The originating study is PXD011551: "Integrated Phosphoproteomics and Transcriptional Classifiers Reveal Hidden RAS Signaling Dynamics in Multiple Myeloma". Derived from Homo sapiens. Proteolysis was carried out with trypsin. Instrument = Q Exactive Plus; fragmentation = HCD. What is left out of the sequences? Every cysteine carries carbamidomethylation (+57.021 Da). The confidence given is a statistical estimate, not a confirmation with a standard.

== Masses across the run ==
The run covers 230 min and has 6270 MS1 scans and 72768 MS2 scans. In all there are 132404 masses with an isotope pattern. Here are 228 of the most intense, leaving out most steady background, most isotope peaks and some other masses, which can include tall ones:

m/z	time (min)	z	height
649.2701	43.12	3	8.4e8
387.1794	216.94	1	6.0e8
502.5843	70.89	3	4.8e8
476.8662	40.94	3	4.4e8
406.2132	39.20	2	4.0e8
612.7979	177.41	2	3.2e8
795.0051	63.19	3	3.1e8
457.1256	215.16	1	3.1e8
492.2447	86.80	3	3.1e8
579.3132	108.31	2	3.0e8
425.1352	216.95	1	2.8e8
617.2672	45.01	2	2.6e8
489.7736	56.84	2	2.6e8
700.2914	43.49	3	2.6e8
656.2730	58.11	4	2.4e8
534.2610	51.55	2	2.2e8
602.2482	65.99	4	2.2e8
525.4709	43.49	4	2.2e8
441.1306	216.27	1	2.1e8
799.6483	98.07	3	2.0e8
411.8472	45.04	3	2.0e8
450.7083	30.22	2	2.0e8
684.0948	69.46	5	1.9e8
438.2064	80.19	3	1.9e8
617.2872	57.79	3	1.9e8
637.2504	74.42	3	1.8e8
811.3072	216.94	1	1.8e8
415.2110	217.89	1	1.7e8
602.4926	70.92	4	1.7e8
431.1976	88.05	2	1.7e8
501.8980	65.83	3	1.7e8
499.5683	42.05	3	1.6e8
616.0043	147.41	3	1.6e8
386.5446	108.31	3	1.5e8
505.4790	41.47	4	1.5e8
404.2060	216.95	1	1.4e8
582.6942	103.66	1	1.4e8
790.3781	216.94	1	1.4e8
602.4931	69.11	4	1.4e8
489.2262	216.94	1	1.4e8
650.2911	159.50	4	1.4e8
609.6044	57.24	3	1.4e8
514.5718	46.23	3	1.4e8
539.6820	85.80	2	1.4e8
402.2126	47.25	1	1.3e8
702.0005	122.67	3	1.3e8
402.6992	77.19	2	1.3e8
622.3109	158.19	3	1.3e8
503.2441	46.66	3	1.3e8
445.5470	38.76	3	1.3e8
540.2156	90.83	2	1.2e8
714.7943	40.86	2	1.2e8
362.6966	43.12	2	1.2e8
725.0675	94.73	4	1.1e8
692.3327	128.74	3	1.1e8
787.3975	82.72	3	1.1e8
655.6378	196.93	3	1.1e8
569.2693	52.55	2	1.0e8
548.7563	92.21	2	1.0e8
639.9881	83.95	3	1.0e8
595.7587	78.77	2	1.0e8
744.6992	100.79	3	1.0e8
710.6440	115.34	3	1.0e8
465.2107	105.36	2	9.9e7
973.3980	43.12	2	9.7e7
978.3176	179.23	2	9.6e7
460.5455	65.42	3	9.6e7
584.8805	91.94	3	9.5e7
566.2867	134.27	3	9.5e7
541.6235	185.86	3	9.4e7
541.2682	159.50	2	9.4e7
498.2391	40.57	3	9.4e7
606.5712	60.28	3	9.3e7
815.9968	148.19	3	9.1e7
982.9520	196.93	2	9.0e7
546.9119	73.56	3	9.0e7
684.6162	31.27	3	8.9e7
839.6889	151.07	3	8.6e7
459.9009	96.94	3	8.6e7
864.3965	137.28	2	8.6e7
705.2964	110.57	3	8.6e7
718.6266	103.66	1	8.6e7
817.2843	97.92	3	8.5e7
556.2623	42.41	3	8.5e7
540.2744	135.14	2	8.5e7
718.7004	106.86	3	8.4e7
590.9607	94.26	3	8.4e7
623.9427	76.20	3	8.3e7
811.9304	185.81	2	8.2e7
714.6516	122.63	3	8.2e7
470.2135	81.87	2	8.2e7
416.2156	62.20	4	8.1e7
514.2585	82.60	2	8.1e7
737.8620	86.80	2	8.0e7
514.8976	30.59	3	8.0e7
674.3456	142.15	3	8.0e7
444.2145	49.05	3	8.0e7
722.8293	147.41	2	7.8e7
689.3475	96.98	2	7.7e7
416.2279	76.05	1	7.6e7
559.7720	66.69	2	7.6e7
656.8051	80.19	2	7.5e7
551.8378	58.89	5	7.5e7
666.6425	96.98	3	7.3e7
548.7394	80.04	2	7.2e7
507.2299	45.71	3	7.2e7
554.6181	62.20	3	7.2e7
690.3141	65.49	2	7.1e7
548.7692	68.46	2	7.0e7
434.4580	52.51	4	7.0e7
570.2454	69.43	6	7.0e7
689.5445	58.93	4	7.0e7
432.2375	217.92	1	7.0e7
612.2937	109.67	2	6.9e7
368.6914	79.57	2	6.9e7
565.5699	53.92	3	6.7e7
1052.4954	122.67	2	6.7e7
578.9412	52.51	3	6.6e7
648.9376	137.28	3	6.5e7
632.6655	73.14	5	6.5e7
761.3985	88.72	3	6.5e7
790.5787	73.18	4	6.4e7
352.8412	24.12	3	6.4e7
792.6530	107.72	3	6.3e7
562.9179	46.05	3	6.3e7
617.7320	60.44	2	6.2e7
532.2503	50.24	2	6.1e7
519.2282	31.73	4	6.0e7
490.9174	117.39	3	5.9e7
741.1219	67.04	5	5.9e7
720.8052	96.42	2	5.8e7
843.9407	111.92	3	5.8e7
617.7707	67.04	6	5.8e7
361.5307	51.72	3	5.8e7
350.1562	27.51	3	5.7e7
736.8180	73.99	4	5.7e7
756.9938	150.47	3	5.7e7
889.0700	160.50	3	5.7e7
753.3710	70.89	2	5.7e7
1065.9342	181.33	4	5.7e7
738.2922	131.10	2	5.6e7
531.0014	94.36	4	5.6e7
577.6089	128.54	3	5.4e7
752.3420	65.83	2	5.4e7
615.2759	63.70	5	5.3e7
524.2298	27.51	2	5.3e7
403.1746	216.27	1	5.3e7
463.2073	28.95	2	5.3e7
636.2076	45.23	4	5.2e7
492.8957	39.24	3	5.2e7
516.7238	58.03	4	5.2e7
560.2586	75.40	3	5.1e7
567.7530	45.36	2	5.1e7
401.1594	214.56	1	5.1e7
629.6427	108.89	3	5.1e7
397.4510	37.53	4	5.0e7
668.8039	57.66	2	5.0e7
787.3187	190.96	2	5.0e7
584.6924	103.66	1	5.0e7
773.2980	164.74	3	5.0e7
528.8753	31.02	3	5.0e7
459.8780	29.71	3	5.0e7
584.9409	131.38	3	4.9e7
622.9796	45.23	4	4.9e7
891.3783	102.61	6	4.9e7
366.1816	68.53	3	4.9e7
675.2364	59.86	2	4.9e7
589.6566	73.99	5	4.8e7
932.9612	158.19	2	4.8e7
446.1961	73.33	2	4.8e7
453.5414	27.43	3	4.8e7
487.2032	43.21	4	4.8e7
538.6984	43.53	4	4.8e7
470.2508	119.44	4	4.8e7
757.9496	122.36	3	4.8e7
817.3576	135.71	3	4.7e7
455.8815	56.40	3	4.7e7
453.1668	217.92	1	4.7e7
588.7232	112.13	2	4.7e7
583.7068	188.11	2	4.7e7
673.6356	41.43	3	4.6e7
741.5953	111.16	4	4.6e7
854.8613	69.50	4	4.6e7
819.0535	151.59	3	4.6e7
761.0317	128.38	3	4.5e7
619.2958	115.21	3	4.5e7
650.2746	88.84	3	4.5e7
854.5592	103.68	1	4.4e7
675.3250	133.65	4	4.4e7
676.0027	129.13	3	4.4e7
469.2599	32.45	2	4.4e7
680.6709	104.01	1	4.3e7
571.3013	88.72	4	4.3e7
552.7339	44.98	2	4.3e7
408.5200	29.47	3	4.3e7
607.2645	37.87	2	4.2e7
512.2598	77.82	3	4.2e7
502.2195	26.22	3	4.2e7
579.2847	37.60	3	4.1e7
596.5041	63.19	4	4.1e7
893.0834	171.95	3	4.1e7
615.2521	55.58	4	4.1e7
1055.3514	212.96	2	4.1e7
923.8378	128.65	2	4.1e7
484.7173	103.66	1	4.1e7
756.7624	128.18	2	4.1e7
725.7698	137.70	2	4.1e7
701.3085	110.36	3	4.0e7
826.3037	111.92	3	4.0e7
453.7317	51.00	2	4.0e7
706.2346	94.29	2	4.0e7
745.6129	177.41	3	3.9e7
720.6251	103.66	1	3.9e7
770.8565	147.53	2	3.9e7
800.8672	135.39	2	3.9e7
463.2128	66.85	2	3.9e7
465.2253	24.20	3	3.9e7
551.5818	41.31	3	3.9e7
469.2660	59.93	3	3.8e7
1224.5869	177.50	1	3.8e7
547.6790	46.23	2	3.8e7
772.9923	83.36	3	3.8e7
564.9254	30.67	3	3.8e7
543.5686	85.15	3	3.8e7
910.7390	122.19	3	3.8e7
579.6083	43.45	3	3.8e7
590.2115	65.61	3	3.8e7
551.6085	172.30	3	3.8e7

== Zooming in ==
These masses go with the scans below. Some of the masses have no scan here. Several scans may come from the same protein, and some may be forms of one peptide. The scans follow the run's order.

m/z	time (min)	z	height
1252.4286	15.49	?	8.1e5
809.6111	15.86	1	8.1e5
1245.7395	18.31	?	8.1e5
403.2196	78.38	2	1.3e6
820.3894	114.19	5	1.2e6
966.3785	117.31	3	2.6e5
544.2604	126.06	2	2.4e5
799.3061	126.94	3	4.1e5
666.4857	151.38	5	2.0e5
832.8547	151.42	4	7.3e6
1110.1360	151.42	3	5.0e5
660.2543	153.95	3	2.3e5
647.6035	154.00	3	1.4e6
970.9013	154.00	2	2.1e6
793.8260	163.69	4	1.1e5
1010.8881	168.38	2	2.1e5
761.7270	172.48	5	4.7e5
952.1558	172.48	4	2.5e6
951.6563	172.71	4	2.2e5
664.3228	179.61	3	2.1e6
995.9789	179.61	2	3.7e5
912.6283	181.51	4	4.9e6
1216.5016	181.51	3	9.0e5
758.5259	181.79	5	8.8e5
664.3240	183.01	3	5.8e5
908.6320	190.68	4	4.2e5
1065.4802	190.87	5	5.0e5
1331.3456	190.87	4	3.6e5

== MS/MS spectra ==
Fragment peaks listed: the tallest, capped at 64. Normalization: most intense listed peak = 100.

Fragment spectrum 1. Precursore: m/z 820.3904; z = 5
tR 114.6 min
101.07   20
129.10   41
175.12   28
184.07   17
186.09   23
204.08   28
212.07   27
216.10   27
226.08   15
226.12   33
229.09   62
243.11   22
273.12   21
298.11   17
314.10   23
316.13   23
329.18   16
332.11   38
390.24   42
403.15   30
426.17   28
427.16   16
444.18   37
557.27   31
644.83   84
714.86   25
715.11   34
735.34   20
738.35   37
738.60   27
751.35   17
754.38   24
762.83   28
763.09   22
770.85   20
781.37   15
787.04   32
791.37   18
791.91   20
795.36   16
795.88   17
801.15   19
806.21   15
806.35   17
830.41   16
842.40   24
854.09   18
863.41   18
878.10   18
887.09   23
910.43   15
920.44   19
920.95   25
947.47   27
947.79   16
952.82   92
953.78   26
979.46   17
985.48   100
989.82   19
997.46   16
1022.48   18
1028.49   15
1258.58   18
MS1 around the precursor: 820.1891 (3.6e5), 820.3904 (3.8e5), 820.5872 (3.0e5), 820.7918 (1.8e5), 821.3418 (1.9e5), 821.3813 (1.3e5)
Proposed sequence: NNSQIASGQNQPQAAAGSHQLSMGQPHNAAGPS[+79.9663]PHTLRR picked at isotope +2 60%; or NNSQIASGQNQPQAAAGSHQLS[+79.9663]MGQPHNAAGPSPHTLRR picked at isotope +2 15%; or NNSQIASGQNQPQAAAGS[+79.9663]HQLSMGQPHNAAGPSPHTLRR picked at isotope +2 5%
Peak annotations (best match): 101.07 imm(Q), 175.12 y1, 212.07 b2-NH3, 216.10 internal ASG, 226.12 internal AGP, 229.09 b2, 273.12 internal SGQ, 298.11 b3-H2O, 316.13 b3, 329.18 internal SQI, 390.24 y6²⁺, 426.17 b4-H2O, 427.16 b4-NH3, 444.18 b4, 557.27 b5, 738.35 y13-H2O²⁺, 791.37 y21³⁺, 795.88 y14²⁺, 910.43 y26³⁺, 985.48 y28³⁺, 997.46 y18²⁺, 1258.58 y23²⁺

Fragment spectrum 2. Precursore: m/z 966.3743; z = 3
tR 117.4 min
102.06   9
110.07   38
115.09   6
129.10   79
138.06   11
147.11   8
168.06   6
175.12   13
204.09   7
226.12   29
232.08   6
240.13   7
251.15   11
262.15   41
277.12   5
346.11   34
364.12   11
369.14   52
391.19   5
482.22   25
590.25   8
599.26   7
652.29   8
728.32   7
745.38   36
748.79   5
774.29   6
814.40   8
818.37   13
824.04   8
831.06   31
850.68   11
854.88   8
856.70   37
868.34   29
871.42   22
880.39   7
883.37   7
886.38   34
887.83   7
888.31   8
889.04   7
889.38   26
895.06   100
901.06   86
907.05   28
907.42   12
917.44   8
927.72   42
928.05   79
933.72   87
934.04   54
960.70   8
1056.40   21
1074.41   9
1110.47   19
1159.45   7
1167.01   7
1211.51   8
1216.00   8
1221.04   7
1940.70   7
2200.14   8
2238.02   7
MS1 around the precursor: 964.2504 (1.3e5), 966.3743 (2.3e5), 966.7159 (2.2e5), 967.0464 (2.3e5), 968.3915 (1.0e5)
Proposed sequence: CAHLCMDSVKTS[+79.9663]DDEVGS[+79.9663]PKEESR 70%; or CAHLCMDSVKT[+79.9663]SDDEVGS[+79.9663]PKEESR 10%
Peak annotations (best match): 102.06 imm(E), 110.07 imm(H), 175.12 y1, 232.08 b2, 262.15 y2, 369.14 b3, 391.19 y3, 482.22 b4, 590.25 y10-H2O²⁺, 599.26 y10²⁺, 652.29 b11²⁺, 745.38 y6, 748.79 y13-H3PO4²⁺, 814.40 y7-H3PO4, 871.42 y8-H3PO4, 888.31 b7, 933.72 parent-H3PO4³⁺, 960.70 parent-NH3³⁺, 1056.40 b9-H2O, 1074.41 b9, 1159.45 y20-H3PO4²⁺, 1216.00 y21-H3PO4²⁺

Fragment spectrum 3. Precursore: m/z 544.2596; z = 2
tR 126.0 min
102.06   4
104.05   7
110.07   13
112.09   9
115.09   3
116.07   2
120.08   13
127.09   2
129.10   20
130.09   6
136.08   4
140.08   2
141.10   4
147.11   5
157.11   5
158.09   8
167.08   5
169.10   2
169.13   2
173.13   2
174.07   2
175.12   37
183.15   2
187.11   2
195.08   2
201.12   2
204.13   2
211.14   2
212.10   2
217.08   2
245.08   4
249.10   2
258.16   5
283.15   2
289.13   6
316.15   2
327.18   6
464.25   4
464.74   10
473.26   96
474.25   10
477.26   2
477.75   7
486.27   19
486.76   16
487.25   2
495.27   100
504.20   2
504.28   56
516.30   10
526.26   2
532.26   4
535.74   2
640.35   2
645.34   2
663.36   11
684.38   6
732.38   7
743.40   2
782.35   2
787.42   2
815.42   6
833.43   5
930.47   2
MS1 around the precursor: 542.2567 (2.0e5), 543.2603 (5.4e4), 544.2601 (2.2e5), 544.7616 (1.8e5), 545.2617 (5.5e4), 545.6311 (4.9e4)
Proposed sequence: RTS[+79.9663]FPLMR 98%
Peak annotations: 104.05 imm(M), 112.09 imm(R-NH3), 120.08 imm(F), 157.11 y1-H2O, 158.09 y1-NH3, 175.12 y1, 183.15 internal PL-CO, 211.14 internal PL, 258.16 b2, 289.13 y2-NH3, 327.18 b3-H3PO4, 474.25 b4-H3PO4, 495.27 parent-H3PO4²⁺, 516.30 y4, 535.74 parent-NH3²⁺, 663.36 y5, 684.38 b6-H3PO4, 732.38 y6-H3PO4, 782.35 b6, 815.42 b7-H3PO4, 833.43 y7-H3PO4

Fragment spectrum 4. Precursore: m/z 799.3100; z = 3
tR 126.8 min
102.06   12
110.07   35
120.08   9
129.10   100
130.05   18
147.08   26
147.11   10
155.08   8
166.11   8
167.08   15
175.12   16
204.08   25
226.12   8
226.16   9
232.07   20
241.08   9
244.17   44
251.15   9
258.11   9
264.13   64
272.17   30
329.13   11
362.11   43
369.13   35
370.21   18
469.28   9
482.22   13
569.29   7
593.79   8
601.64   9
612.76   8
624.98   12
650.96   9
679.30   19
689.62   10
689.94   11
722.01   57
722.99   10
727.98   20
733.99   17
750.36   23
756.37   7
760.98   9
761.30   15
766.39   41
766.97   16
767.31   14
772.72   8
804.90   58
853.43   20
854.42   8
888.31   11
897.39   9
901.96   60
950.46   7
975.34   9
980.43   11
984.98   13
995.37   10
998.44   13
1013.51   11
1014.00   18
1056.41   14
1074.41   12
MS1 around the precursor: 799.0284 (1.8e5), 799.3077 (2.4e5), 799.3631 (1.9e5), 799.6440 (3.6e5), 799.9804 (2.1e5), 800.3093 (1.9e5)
Proposed sequence: CAHLCMDSVKTS[+79.9663]DDEVGS[+79.9663]PK 85%; or CAHLCMDSVKT[+79.9663]SDDEVGS[+79.9663]PK 15%
Peak annotations (best match): 102.06 imm(E), 110.07 imm(H), 129.10 y1-H2O, 147.11 y1, 204.08 a2, 226.16 y2-H2O, 232.07 b2, 244.17 y2, 369.13 b3, 370.21 y4-H3PO4, 469.28 y5-H3PO4, 482.22 b4, 612.76 y11-H3PO4²⁺, 888.31 b7, 975.34 b8, 995.37 y9-H3PO4, 1056.41 b9-H2O, 1074.41 b9

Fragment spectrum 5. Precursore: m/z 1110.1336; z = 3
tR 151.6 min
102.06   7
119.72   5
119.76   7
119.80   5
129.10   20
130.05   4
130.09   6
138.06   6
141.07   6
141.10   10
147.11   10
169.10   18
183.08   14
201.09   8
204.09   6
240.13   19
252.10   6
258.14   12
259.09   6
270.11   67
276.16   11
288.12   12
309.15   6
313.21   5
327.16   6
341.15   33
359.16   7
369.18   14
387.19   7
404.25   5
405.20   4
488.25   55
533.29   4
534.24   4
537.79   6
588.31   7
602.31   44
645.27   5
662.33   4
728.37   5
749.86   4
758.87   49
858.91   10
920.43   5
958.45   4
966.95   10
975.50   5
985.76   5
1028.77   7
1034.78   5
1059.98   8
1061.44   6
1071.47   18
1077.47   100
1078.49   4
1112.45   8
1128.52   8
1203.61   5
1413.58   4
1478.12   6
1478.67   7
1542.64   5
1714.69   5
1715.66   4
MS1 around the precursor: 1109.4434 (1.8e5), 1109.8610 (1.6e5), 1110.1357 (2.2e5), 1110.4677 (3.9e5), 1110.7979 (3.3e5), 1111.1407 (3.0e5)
Proposed sequence: RREFITGDVEPTDAESEWHS[+79.9663]ENEEEEK 99%
Peak annotations: 102.06 imm(E), 129.10 y1-H2O, 130.09 y1-NH3, 147.11 y1, 183.08 internal AE-H2O, 201.09 internal AE, 258.14 y2-H2O, 259.09 internal EE, 270.11 internal TDA-H2O, 276.16 y2, 288.12 internal TDA, 313.21 b2, 387.19 y3-H2O, 405.20 y3, 488.25 b8²⁺, 534.24 y4, 537.79 b9²⁺, 602.31 b10²⁺, 645.27 y5-H2O, 749.86 b13-H2O²⁺, 758.87 b13²⁺, 858.91 b15²⁺, 966.95 b17²⁺, 975.50 b8, 1059.98 b18²⁺, 1077.47 parent-H3PO4³⁺, 1112.45 y9-H3PO4, 1128.52 b19²⁺, 1203.61 b10, 1478.12 b25-H3PO4²⁺, 1714.69 y14-H3PO4

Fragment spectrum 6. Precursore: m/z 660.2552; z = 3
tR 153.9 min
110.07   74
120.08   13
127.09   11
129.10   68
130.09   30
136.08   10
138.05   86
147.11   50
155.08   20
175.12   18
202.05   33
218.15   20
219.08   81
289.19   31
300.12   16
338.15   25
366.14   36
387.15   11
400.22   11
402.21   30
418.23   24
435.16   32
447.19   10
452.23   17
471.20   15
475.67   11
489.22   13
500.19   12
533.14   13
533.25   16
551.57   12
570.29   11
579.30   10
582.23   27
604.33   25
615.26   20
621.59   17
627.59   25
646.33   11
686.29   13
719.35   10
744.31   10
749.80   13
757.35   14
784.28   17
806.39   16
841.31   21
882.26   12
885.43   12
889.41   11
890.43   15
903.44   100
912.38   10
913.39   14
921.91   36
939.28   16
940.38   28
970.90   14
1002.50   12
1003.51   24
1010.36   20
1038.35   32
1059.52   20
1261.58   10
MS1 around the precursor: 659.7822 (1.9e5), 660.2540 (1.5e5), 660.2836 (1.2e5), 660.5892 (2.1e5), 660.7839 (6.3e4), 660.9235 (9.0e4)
Proposed sequence: ADHS[+79.9663]FS[+79.9663]DGVPSDSVEAAK 99%
Peak annotations: 110.07 imm(H), 120.08 imm(F), 129.10 y1-H2O, 130.09 y1-NH3, 147.11 y1, 218.15 y2, 289.19 y3, 300.12 internal PSD, 387.15 internal PSDS, 400.22 y4-H2O, 418.23 y4, 452.23 y9²⁺, 604.33 y6, 615.26 internal PSDSVE, 627.59 parent-H3PO4³⁺, 719.35 y7, 806.39 y8, 885.43 y9-H2O, 903.44 y9, 1002.50 y10, 1059.52 y11

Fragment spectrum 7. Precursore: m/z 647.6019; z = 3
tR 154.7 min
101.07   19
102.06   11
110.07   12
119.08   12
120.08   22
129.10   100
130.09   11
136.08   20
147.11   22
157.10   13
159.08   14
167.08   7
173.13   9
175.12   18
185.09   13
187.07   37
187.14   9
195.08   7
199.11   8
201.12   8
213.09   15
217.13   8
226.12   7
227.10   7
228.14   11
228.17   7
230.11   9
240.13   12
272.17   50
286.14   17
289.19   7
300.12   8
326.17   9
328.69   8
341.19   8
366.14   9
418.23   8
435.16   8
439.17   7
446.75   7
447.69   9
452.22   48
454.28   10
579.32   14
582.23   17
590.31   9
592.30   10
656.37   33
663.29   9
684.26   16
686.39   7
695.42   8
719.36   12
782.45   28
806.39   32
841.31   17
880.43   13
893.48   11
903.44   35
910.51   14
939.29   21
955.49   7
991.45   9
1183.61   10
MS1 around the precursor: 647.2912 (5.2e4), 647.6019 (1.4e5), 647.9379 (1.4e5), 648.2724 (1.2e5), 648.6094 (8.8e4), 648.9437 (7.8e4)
Compared with scan 6, this peptide measures about 37.96 Da lighter. Shared peaks include scan 6's y1, y3, y4, y7, y8, y9 and y9²⁺.
Proposed sequence: [+42.0106]-ADHS[+79.9663]FSDGVPSDSVEAAK 85%; or [+42.0106]-ADHSFS[+79.9663]DGVPSDSVEAAK 15%
Peak annotations (best match): 102.06 imm(E), 110.07 imm(H), 120.08 imm(F), 129.10 y1-H2O, 130.09 y1-NH3, 147.11 y1, 201.12 y2-NH3, 289.19 y3, 300.12 internal PSD, 366.14 b3, 418.23 y4, 435.16 b4-H3PO4, 452.22 y9²⁺, 582.23 b5-H3PO4, 719.36 y7, 806.39 y8, 841.31 b8-H3PO4, 903.44 y9, 939.29 b8

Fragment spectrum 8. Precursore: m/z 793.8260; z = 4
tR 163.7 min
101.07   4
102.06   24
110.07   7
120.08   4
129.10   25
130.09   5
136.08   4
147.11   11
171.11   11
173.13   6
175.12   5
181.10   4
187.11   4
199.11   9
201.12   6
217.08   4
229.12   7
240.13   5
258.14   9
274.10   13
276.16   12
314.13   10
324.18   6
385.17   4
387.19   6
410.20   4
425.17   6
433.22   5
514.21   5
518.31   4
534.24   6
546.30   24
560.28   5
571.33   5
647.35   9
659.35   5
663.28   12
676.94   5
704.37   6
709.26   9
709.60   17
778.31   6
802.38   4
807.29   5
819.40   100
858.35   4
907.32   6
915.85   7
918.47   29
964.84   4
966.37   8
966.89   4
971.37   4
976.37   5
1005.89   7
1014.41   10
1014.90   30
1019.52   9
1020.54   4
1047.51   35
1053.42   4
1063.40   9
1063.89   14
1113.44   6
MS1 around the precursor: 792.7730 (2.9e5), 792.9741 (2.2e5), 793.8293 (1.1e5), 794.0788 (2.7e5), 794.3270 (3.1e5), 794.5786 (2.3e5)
Proposed sequence: REFITGDVEPTDAES[+79.9663]EWHSENEEEEK 45%; or REFITGDVEPTDAESEWHS[+79.9663]ENEEEEK 30%; or REFITGDVEPT[+79.9663]DAESEWHSENEEEEK 15%
Peak annotations (best match): 102.06 imm(E), 110.07 imm(H), 120.08 imm(F), 129.10 y1-H2O, 130.09 y1-NH3, 147.11 y1, 171.11 internal PT-CO, 181.10 internal PT-H2O, 199.11 internal PT, 201.12 internal VE-CO, 217.08 internal TD, 229.12 internal VE, 258.14 y2-H2O, 274.10 internal TGD, 276.16 y2, 314.13 internal PTD, 324.18 b5²⁺, 385.17 internal PTDA, 387.19 y3-H2O, 410.20 b7²⁺, 433.22 b3, 514.21 internal PTDAE, 518.31 a4, 534.24 y4, 546.30 b4, 647.35 b5, 663.28 y5, 704.37 b6, 709.26 y17³⁺, 709.60 y17³⁺ M+1, 802.38 b7-NH3, 819.40 b7, 918.47 b8, 976.37 y8-NH3, 1014.41 y17-H3PO4²⁺, 1019.52 a9, 1047.51 b9, 1063.40 y17²⁺, 1113.44 y9-NH3

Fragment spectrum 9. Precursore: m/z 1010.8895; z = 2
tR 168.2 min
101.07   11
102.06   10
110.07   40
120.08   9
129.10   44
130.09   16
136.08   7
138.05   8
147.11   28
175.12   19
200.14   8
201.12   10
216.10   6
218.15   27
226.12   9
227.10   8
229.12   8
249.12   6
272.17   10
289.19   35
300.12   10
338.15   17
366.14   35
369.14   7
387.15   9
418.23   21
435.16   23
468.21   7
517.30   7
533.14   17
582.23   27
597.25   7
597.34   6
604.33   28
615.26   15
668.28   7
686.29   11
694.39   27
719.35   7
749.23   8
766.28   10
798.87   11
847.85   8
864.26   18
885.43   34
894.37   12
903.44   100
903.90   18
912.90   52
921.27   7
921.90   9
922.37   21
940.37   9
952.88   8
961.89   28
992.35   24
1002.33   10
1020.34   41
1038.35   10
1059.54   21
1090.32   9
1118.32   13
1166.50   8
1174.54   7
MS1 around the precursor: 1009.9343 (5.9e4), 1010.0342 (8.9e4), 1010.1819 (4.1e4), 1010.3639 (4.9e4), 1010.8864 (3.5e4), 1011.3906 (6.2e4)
Relative to scan 7, this peptide measures about 79.98 Da heavier. Recurring here: scan 7's b3, y1, y3, y4, y7 and y9.
Proposed sequence: [+42.0106]-ADHS[+79.9663]FS[+79.9663]DGVPSDSVEAAK 90%
Peak annotations: 102.06 imm(E), 110.07 imm(H), 120.08 imm(F), 129.10 y1-H2O, 130.09 y1-NH3, 147.11 y1, 200.14 y2-H2O, 201.12 y2-NH3, 218.15 y2, 229.12 internal VE, 289.19 y3, 300.12 internal PSD, 338.15 a3, 366.14 b3, 387.15 internal PSDS, 418.23 y4, 435.16 b4-H3PO4, 517.30 y5, 533.14 b4, 582.23 b5-H3PO4, 604.33 y6, 615.26 internal PSDSVE, 719.35 y7, 749.23 b6-H3PO4, 847.85 y16-H3PO4²⁺, 864.26 b7-H3PO4, 885.43 y9-H2O, 903.44 y9, 921.27 b8-H3PO4, 961.89 parent-H3PO4²⁺, 1020.34 b9-H3PO4, 1059.54 y11, 1090.32 a9, 1118.32 b9

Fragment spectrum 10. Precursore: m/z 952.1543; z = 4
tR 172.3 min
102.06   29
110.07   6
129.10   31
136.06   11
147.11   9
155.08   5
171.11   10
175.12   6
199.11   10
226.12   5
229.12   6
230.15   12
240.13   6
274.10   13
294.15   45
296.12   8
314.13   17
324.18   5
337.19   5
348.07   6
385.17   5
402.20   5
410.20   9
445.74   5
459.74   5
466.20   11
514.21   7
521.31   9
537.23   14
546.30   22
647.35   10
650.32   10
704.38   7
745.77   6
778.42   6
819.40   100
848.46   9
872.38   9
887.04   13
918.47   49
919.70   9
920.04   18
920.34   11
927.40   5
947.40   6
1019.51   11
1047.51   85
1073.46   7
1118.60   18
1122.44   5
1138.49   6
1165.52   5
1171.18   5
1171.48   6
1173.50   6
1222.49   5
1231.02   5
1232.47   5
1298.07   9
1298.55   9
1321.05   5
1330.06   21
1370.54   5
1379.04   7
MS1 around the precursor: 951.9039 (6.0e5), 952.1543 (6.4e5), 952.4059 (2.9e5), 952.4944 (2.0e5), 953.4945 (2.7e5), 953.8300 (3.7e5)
Proposed sequence: REFITGDVEPTDAESEWHS[+79.9663]ENEEEEKLAGDM[+15.9949]K picked at isotope +2 90%; or REFITGDVEPTDAES[+79.9663]EWHSENEEEEKLAGDM[+15.9949]K picked at isotope +2 10%
Peak annotations (best match): 102.06 imm(E), 110.07 imm(H), 129.10 y1-H2O, 147.11 y1, 171.11 internal PT-CO, 199.11 internal PT, 229.12 internal VE, 230.15 y2-CH4SO, 274.10 internal TGD, 294.15 y2, 296.12 internal PTD-H2O, 314.13 internal PTD, 324.18 b5²⁺, 385.17 internal PTDA, 402.20 y4-CH4SO, 410.20 b7²⁺, 459.74 b8²⁺, 466.20 y4, 514.21 internal PTDAE, 537.23 y5, 546.30 b4, 647.35 b5, 650.32 y6, 704.38 b6, 778.42 y7, 819.40 b7, 872.38 y15-H3PO4²⁺, 918.47 b8, 919.70 y23³⁺, 920.04 y23³⁺ M+1, 947.40 parent-NH3⁴⁺, 1019.51 a9, 1047.51 b9, 1073.46 y18-H3PO4²⁺, 1122.44 y18²⁺, 1165.52 y10, 1173.50 y30³⁺, 1222.49 y20²⁺, 1231.02 y21-H3PO4²⁺, 1330.06 y23-H3PO4²⁺, 1370.54 y23-NH3²⁺, 1379.04 y23²⁺

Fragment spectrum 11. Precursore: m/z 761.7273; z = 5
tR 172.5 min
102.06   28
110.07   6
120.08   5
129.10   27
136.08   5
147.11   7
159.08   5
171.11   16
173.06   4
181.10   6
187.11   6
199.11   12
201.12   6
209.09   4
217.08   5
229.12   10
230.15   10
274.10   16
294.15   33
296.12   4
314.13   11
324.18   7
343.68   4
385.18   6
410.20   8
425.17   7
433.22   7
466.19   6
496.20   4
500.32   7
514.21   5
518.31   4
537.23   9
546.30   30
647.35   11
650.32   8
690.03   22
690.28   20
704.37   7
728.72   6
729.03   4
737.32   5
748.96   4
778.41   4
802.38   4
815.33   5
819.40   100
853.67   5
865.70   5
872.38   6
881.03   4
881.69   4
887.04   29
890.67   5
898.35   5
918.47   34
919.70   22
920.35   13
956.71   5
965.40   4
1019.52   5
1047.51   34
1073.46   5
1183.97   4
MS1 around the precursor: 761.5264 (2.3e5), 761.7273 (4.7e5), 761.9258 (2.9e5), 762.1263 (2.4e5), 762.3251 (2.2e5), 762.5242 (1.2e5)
Proposed sequence: REFITGDVEPTDAESEWHS[+79.9663]ENEEEEKLAGDM[+15.9949]K picked at isotope +1 90%; or REFITGDVEPTDAES[+79.9663]EWHSENEEEEKLAGDM[+15.9949]K picked at isotope +1 5%
Peak annotations (best match): 102.06 imm(E), 110.07 imm(H), 120.08 imm(F), 129.10 y1-H2O, 147.11 y1, 159.08 internal TG, 171.11 internal PT-CO, 173.06 internal GD, 181.10 internal PT-H2O, 199.11 internal PT, 201.12 internal VE-CO, 217.08 internal TD, 229.12 internal VE, 230.15 y2-CH4SO, 274.10 internal TGD, 294.15 y2, 296.12 internal PTD-H2O, 314.13 internal PTD, 324.18 b5²⁺, 343.68 b6-H2O²⁺, 410.20 b7²⁺, 433.22 b3, 466.19 y4, 514.21 internal PTDAE, 518.31 a4, 537.23 y5, 546.30 b4, 647.35 b5, 650.32 y6, 704.37 b6, 778.41 y7, 802.38 b7-NH3, 815.33 y20³⁺, 819.40 b7, 853.67 y21³⁺, 872.38 y15-H3PO4²⁺, 918.47 b8, 919.70 y23³⁺, 1019.52 a9, 1047.51 b9, 1073.46 y18-H3PO4²⁺

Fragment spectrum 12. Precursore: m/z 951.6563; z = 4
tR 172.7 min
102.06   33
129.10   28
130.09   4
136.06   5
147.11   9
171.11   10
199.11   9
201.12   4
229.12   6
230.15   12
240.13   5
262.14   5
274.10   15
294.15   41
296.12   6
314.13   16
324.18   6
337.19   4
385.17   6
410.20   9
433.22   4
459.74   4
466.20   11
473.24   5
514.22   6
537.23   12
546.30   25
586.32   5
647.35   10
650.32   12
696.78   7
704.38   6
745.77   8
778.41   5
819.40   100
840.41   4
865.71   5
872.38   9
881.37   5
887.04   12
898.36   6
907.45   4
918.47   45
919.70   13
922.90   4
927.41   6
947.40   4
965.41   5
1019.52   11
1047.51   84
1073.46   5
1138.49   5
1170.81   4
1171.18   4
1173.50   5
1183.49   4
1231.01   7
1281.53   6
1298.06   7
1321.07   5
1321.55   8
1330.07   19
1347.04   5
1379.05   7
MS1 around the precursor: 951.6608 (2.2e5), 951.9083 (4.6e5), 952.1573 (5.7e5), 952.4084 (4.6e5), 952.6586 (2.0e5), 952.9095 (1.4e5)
Proposed sequence: REFITGDVEPTDAESEWHS[+79.9663]ENEEEEKLAGDM[+15.9949]K 90%; or REFITGDVEPTDAES[+79.9663]EWHSENEEEEKLAGDM[+15.9949]K 10%
Peak annotations (best match): 102.06 imm(E), 129.10 y1-H2O, 130.09 y1-NH3, 147.11 y1, 171.11 internal PT-CO, 199.11 internal PT, 201.12 internal VE-CO, 229.12 internal VE, 230.15 y2-CH4SO, 274.10 internal TGD, 294.15 y2, 296.12 internal PTD-H2O, 314.13 internal PTD, 324.18 b5²⁺, 385.17 internal PTDA, 410.20 b7²⁺, 433.22 b3, 459.74 b8²⁺, 466.20 y4, 473.24 y5-CH4SO, 514.22 internal PTDAE, 537.23 y5, 546.30 b4, 586.32 y6-CH4SO, 647.35 b5, 650.32 y6, 704.38 b6, 778.41 y7, 819.40 b7, 872.38 y15-H3PO4²⁺, 907.45 y8, 918.47 b8, 919.70 y23³⁺, 947.40 parent-NH3⁴⁺, 965.41 y16-H3PO4²⁺, 1019.52 a9, 1047.51 b9, 1073.46 y18-H3PO4²⁺, 1170.81 b30³⁺, 1173.50 y30³⁺, 1231.01 y21-H3PO4²⁺, 1281.53 y22-H3PO4²⁺, 1330.07 y23-H3PO4²⁺, 1347.04 y23-CH4SO²⁺, 1379.05 y23²⁺

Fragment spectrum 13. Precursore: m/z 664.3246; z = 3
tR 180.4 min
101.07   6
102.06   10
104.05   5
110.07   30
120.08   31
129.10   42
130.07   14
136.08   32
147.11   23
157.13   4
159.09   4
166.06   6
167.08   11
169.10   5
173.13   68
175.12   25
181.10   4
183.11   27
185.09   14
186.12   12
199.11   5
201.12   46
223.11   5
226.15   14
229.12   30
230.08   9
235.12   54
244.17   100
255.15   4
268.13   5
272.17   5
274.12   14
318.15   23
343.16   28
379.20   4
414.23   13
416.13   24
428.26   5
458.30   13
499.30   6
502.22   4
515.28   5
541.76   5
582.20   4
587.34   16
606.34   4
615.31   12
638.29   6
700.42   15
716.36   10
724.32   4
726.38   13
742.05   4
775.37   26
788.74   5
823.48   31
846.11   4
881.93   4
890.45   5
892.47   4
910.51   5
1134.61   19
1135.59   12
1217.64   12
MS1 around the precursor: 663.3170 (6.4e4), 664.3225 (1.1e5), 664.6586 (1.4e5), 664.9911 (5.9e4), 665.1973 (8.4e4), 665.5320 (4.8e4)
Proposed sequence: LDNVPHT[+79.9663]PSSYIETLPK 85%; or LDNVPHTPS[+79.9663]SYIETLPK 5%; or LDNVPHTPSS[+79.9663]YIETLPK 5%
Peak annotations (best match): 102.06 imm(E), 110.07 imm(H), 129.10 y1-H2O, 136.08 imm(Y), 147.11 y1, 167.08 internal PS-H2O, 185.09 internal PS, 201.12 a2, 226.15 y2-H2O, 229.12 b2, 230.08 internal DN, 235.12 internal PH, 244.17 y2, 343.16 b3, 416.13 internal PHT[+79.9663], 458.30 y4, 587.34 y5, 700.42 y6, 726.38 y13-H3PO4²⁺, 775.37 y13²⁺, 881.93 y15²⁺, 890.45 y16-H3PO4²⁺, 1134.61 y10, 1217.64 y11-H3PO4

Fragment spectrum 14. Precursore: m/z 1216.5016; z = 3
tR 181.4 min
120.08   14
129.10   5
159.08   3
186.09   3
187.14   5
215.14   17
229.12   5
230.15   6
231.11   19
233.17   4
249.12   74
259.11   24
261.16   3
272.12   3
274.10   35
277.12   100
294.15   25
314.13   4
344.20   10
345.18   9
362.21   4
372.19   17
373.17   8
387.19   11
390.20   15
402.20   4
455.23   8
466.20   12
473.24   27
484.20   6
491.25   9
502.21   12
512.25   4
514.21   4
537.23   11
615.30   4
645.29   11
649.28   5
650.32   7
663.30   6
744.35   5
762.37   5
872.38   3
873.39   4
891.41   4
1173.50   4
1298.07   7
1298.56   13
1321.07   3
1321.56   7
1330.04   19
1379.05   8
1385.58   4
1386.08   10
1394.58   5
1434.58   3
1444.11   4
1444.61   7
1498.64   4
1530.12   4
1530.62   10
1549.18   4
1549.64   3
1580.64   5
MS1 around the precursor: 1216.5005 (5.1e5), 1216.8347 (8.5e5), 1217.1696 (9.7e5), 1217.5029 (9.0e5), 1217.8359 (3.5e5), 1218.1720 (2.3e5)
Against scan 12, this peptide measures about 156.11 Da lighter. Recurring here: that scan's y2, y4, y5, y6 and y23²⁺. Moved by the same mass: scan 12's b5 to 491.25 (b4 here), b7 to 663.30 (b6 here), b8 to 762.37 (b7 here), b9 to 891.41 (b8 here).
Proposed sequence: EFITGDVEPTDAESEWHS[+79.9663]ENEEEEKLAGDM[+15.9949]K 85%; or EFITGDVEPTDAES[+79.9663]EWHSENEEEEKLAGDM[+15.9949]K 5%
Peak annotations (best match): 120.08 imm(F), 129.10 y1-H2O, 159.08 internal TG, 187.14 internal IT-CO, 215.14 internal IT, 229.12 internal VE, 230.15 y2-CH4SO, 233.17 internal FI-CO, 249.12 a2, 259.11 b2-H2O, 261.16 internal FI, 272.12 internal GDV, 274.10 internal TGD, 277.12 b2, 294.15 y2, 314.13 internal PTD, 345.18 y3-CH4SO, 362.21 a3, 372.19 b3-H2O, 387.19 internal EEK, 390.20 b3, 402.20 y4-CH4SO, 466.20 y4, 473.24 b4-H2O, 491.25 b4, 514.21 internal PTDAE, 537.23 y5, 645.29 b6-H2O, 650.32 y6, 663.30 b6, 744.35 b7-H2O, 762.37 b7, 872.38 y15-H3PO4²⁺, 873.39 b8-H2O, 891.41 b8, 1173.50 y20-H3PO4²⁺, 1379.05 y23²⁺, 1394.58 y24-H3PO4²⁺, 1444.11 y25-H3PO4²⁺, 1444.61 y25-H3PO4²⁺ M+1, 1530.12 y27-H3PO4²⁺, 1530.62 y27-H3PO4²⁺ M+1

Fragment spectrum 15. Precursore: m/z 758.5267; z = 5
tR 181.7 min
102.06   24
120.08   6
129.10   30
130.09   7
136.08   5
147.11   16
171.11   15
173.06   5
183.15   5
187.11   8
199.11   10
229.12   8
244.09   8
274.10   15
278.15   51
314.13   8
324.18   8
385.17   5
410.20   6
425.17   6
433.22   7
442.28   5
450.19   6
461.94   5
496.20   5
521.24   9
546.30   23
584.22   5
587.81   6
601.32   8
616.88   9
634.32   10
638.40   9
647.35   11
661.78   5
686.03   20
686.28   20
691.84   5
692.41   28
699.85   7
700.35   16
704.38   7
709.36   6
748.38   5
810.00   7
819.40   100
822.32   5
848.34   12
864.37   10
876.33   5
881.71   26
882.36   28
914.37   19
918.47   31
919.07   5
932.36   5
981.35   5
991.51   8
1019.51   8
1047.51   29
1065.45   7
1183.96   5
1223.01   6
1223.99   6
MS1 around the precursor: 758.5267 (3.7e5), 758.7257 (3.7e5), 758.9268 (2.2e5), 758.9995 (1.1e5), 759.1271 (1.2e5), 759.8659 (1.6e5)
Proposed sequence: REFITGDVEPTDAESEWHS[+79.9663]ENEEEEKLAGDMK picked at isotope +1 70%; or REFITGDVEPTDAES[+79.9663]EWHSENEEEEKLAGDMK picked at isotope +1 25%
Peak annotations (best match): 102.06 imm(E), 120.08 imm(F), 129.10 y1-H2O, 130.09 y1-NH3, 147.11 y1, 171.11 internal PT-CO, 173.06 internal GD, 199.11 internal PT, 229.12 internal VE, 244.09 internal EN, 274.10 internal TGD, 278.15 y2, 314.13 internal PTD, 324.18 b5²⁺, 385.17 internal PTDA, 410.20 b7²⁺, 433.22 b3, 521.24 y5, 546.30 b4, 634.32 y6, 647.35 b5, 704.38 b6, 810.00 y20³⁺, 819.40 b7, 848.34 y21³⁺, 864.37 y15-H3PO4²⁺, 914.37 y23³⁺, 918.47 b8, 1019.51 a9, 1047.51 b9, 1065.45 y18-H3PO4²⁺, 1223.01 y21-H3PO4²⁺

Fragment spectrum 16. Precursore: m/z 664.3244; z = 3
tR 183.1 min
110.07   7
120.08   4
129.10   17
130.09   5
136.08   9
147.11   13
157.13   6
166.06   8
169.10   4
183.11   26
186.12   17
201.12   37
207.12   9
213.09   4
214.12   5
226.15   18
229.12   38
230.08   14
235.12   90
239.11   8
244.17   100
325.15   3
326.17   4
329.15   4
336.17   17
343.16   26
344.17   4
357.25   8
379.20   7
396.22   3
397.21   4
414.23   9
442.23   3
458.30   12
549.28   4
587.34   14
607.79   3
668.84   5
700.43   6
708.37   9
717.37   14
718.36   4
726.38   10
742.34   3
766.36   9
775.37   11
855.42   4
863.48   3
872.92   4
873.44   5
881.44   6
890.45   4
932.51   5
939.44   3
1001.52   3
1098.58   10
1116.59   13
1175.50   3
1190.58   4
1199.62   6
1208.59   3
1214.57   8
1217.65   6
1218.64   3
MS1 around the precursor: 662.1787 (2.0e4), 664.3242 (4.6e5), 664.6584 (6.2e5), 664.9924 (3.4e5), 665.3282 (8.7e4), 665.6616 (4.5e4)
Same precursor as scan 13, but 3 min later. A modification may sit on another residue here, which would move the fragments between the two sites. The peaks in common include scan 13's b2, b3, y1, y2, y4, y5, y6 and y13²⁺.
Proposed sequence: LDNVPHTPSS[+79.9663]YIETLPK 80%; or LDNVPHTPS[+79.9663]SYIETLPK 20%
Peak annotations (best match): 110.07 imm(H), 129.10 y1-H2O, 130.09 y1-NH3, 136.08 imm(Y), 147.11 y1, 186.12 internal NV-CO, 201.12 a2, 207.12 internal PH-CO, 214.12 internal NV, 226.15 y2-H2O, 229.12 b2, 230.08 internal DN, 235.12 internal PH, 239.11 internal HT, 244.17 y2, 325.15 b3-H2O, 329.15 internal DNV, 336.17 internal PHT, 343.16 b3, 357.25 y3, 414.23 a4, 442.23 b4, 458.30 y4, 587.34 y5, 607.79 y10²⁺, 700.43 y6, 726.38 y13-H3PO4²⁺, 766.36 y13-H2O²⁺, 775.37 y13²⁺, 863.48 y7, 872.92 y15-H2O²⁺, 890.45 y16-H3PO4²⁺, 932.51 y8-H3PO4, 939.44 y16²⁺, 1116.59 y10-H3PO4, 1214.57 y10, 1217.65 y11-H3PO4

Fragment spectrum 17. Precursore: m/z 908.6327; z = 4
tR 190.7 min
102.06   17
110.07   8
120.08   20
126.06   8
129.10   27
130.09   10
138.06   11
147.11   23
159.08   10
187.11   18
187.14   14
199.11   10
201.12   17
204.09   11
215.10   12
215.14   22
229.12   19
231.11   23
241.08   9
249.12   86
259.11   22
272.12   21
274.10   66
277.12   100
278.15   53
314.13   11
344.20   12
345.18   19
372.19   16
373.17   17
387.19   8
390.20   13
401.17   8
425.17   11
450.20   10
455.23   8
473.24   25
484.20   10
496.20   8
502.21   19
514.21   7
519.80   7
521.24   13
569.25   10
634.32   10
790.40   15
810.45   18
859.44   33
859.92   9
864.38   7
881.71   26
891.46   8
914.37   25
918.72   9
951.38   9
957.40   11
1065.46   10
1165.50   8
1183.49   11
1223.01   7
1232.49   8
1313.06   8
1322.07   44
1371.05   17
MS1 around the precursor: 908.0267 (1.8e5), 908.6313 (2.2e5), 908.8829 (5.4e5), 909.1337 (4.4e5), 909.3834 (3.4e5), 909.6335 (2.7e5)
Relative to scan 14, this peptide measures about 15.98 Da lighter. Recurring here: that scan's b2 and b3. Shifted by that mass, divided by the ion's charge: that scan's y6 to 634.32, y23²⁺ to 1371.05.
Proposed sequence: EFITGDVEPTDAESEWHS[+79.9663]ENEEEEKLAGDMK 75%; or EFITGDVEPTDAES[+79.9663]EWHSENEEEEKLAGDMK 10%
Peak annotations (best match): 102.06 a1, 110.07 imm(H), 120.08 imm(F), 129.10 y1-H2O, 130.09 y1-NH3, 147.11 y1, 159.08 internal TG, 187.11 internal DV-CO, 187.14 internal IT-CO, 199.11 internal PT, 201.12 internal VE-CO, 215.10 internal DV, 215.14 internal IT, 229.12 internal VE, 249.12 a2, 259.11 b2-H2O, 272.12 internal GDV, 274.10 internal TGD, 277.12 b2, 278.15 y2, 314.13 internal PTD, 372.19 b3-H2O, 373.17 internal TGDV, 387.19 internal EEK, 390.20 b3, 401.17 internal GDVE, 450.20 y4, 473.24 b4-H2O, 514.21 internal PTDAE, 521.24 y5, 634.32 y6, 864.38 y15-H3PO4²⁺, 891.46 y8, 914.37 y23³⁺, 1065.46 y18-H3PO4²⁺, 1165.50 y20-H3PO4²⁺, 1223.01 y21-H3PO4²⁺, 1322.07 y23-H3PO4²⁺, 1371.05 y23²⁺

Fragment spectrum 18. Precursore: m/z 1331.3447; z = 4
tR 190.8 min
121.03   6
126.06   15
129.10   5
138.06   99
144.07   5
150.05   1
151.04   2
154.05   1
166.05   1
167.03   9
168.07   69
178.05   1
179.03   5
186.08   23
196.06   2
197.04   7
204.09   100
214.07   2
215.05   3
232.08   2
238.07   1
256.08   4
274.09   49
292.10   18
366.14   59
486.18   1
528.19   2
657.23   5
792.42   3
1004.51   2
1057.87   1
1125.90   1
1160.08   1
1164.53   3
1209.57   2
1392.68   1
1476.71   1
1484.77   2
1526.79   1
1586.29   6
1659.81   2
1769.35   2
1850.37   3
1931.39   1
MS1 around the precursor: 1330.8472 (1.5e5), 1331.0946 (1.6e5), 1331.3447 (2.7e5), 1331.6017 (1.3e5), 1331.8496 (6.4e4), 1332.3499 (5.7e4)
Proposed sequence: none found

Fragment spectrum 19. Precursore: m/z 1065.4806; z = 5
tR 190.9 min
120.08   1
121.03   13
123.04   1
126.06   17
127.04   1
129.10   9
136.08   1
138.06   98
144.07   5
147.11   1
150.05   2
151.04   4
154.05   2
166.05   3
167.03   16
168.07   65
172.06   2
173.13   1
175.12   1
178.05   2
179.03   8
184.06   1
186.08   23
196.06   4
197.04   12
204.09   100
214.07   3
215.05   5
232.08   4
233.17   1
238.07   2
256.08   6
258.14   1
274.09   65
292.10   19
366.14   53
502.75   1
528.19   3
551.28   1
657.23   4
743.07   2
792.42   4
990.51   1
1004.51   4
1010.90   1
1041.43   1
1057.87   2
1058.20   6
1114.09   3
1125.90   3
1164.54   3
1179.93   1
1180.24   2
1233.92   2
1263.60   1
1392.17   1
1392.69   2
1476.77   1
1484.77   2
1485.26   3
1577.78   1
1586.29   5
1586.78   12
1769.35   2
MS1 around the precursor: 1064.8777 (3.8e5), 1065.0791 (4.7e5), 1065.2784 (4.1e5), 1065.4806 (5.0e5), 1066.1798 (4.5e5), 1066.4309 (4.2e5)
Proposed sequence: FLKPYTLEEQKNLTVCPDGALFEQK carrying about 2353 Da of N-glycan of unsettled composition, taking the precursor as the M+2 isotope peak 90%
Peak annotations: 120.08 imm(F), 129.10 y1-H2O, 136.08 imm(Y), 138.06 HexNAc fragment oxonium, 144.07 HexNAc fragment oxonium, 147.11 y1, 168.07 HexNAc-2H2O oxonium, 186.08 HexNAc-H2O oxonium, 204.09 HexNAc oxonium, 233.17 a2, 258.14 y2-NH3, 366.14 HexHexNAc oxonium, 502.75 y9²⁺, 528.19 Hex2HexNAc oxonium, 551.28 y4, 792.42 y7, 1004.51 y9, 1057.87 Y1³⁺, 1058.20 Y1³⁺ M+1, 1164.54 y10, 1263.60 y11, 1484.77 Y0²⁺, 1485.26 Y0²⁺ M+1, 1586.29 Y1²⁺, 1586.78 Y1²⁺ M+1

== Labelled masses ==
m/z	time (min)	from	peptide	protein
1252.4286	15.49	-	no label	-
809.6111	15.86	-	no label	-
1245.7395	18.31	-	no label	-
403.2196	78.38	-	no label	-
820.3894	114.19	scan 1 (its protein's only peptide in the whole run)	NNSQIASGQNQPQAAAGSHQLSMGQPHNAAGPS[+79.9663]PHTLRR picked at isotope +2 (uncertain)	ARHGAP17, if the peptide is right (rests on one peptide)
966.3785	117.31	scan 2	CAHLCMDSVKTS[+79.9663]DDEVGS[+79.9663]PKEESR (site uncertain)	AFTPH
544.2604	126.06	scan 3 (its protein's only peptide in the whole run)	RTS[+79.9663]FPLMR	SUCO (rests on one peptide)
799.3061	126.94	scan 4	CAHLCMDSVKTS[+79.9663]DDEVGS[+79.9663]PK (site uncertain)	AFTPH
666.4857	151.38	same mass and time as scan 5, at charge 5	RREFITGDVEPTDAESEWHS[+79.9663]ENEEEEK	NAP1L4
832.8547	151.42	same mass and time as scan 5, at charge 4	RREFITGDVEPTDAESEWHS[+79.9663]ENEEEEK	NAP1L4
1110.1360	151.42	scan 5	RREFITGDVEPTDAESEWHS[+79.9663]ENEEEEK	NAP1L4
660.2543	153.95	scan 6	ADHS[+79.9663]FS[+79.9663]DGVPSDSVEAAK	NAP1L4
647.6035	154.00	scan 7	[+42.0106]-ADHS[+79.9663]FSDGVPSDSVEAAK (site uncertain)	NAP1L4
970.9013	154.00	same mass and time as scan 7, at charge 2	[+42.0106]-ADHS[+79.9663]FSDGVPSDSVEAAK (site uncertain)	NAP1L4
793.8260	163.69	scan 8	REFITGDVEPTDAES[+79.9663]EWHSENEEEEK (site uncertain)	NAP1L4
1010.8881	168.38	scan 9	[+42.0106]-ADHS[+79.9663]FS[+79.9663]DGVPSDSVEAAK	NAP1L4
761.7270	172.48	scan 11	REFITGDVEPTDAESEWHS[+79.9663]ENEEEEKLAGDM[+15.9949]K picked at isotope +1 (site uncertain)	NAP1L4
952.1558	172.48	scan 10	REFITGDVEPTDAESEWHS[+79.9663]ENEEEEKLAGDM[+15.9949]K picked at isotope +2 (site uncertain)	NAP1L4
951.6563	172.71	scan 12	REFITGDVEPTDAESEWHS[+79.9663]ENEEEEKLAGDM[+15.9949]K (site uncertain)	NAP1L4
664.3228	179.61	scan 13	LDNVPHT[+79.9663]PSSYIETLPK (site uncertain)	NAP1L4
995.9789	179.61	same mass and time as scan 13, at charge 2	LDNVPHT[+79.9663]PSSYIETLPK (site uncertain)	NAP1L4
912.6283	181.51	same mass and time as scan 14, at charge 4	EFITGDVEPTDAESEWHS[+79.9663]ENEEEEKLAGDM[+15.9949]K (site uncertain)	NAP1L4
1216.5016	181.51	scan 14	EFITGDVEPTDAESEWHS[+79.9663]ENEEEEKLAGDM[+15.9949]K (site uncertain)	NAP1L4
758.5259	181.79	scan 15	REFITGDVEPTDAESEWHS[+79.9663]ENEEEEKLAGDMK picked at isotope +1 (site uncertain)	NAP1L4
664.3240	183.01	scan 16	LDNVPHTPSS[+79.9663]YIETLPK (site uncertain)	NAP1L4
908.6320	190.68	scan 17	EFITGDVEPTDAESEWHS[+79.9663]ENEEEEKLAGDMK (site uncertain)	NAP1L4
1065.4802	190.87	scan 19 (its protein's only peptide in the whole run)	FLKPYTLEEQKNLTVCPDGALFEQK with an N-glycan of about 2353 Da, composition not settled, taking the precursor as the M+2 isotope peak	ATP1B3 (rests on one peptide)
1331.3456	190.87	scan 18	no label	-

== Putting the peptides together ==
- Scans 2 and 4: 2 peptides of Aftiphilin (AFTPH, Q6ULP2). These scans cover residues 365-388 of its 936 residues.
- Scans 5, 6, 7, 8, 9, 10, 11, 12, 13, 14, 15, 16 and 17: 6 peptides of Nucleosome assembly protein 1-like 4 (NAP1L4, Q99733). These scans cover residues 2-19, 45-61 and 106-138 of its 375 residues.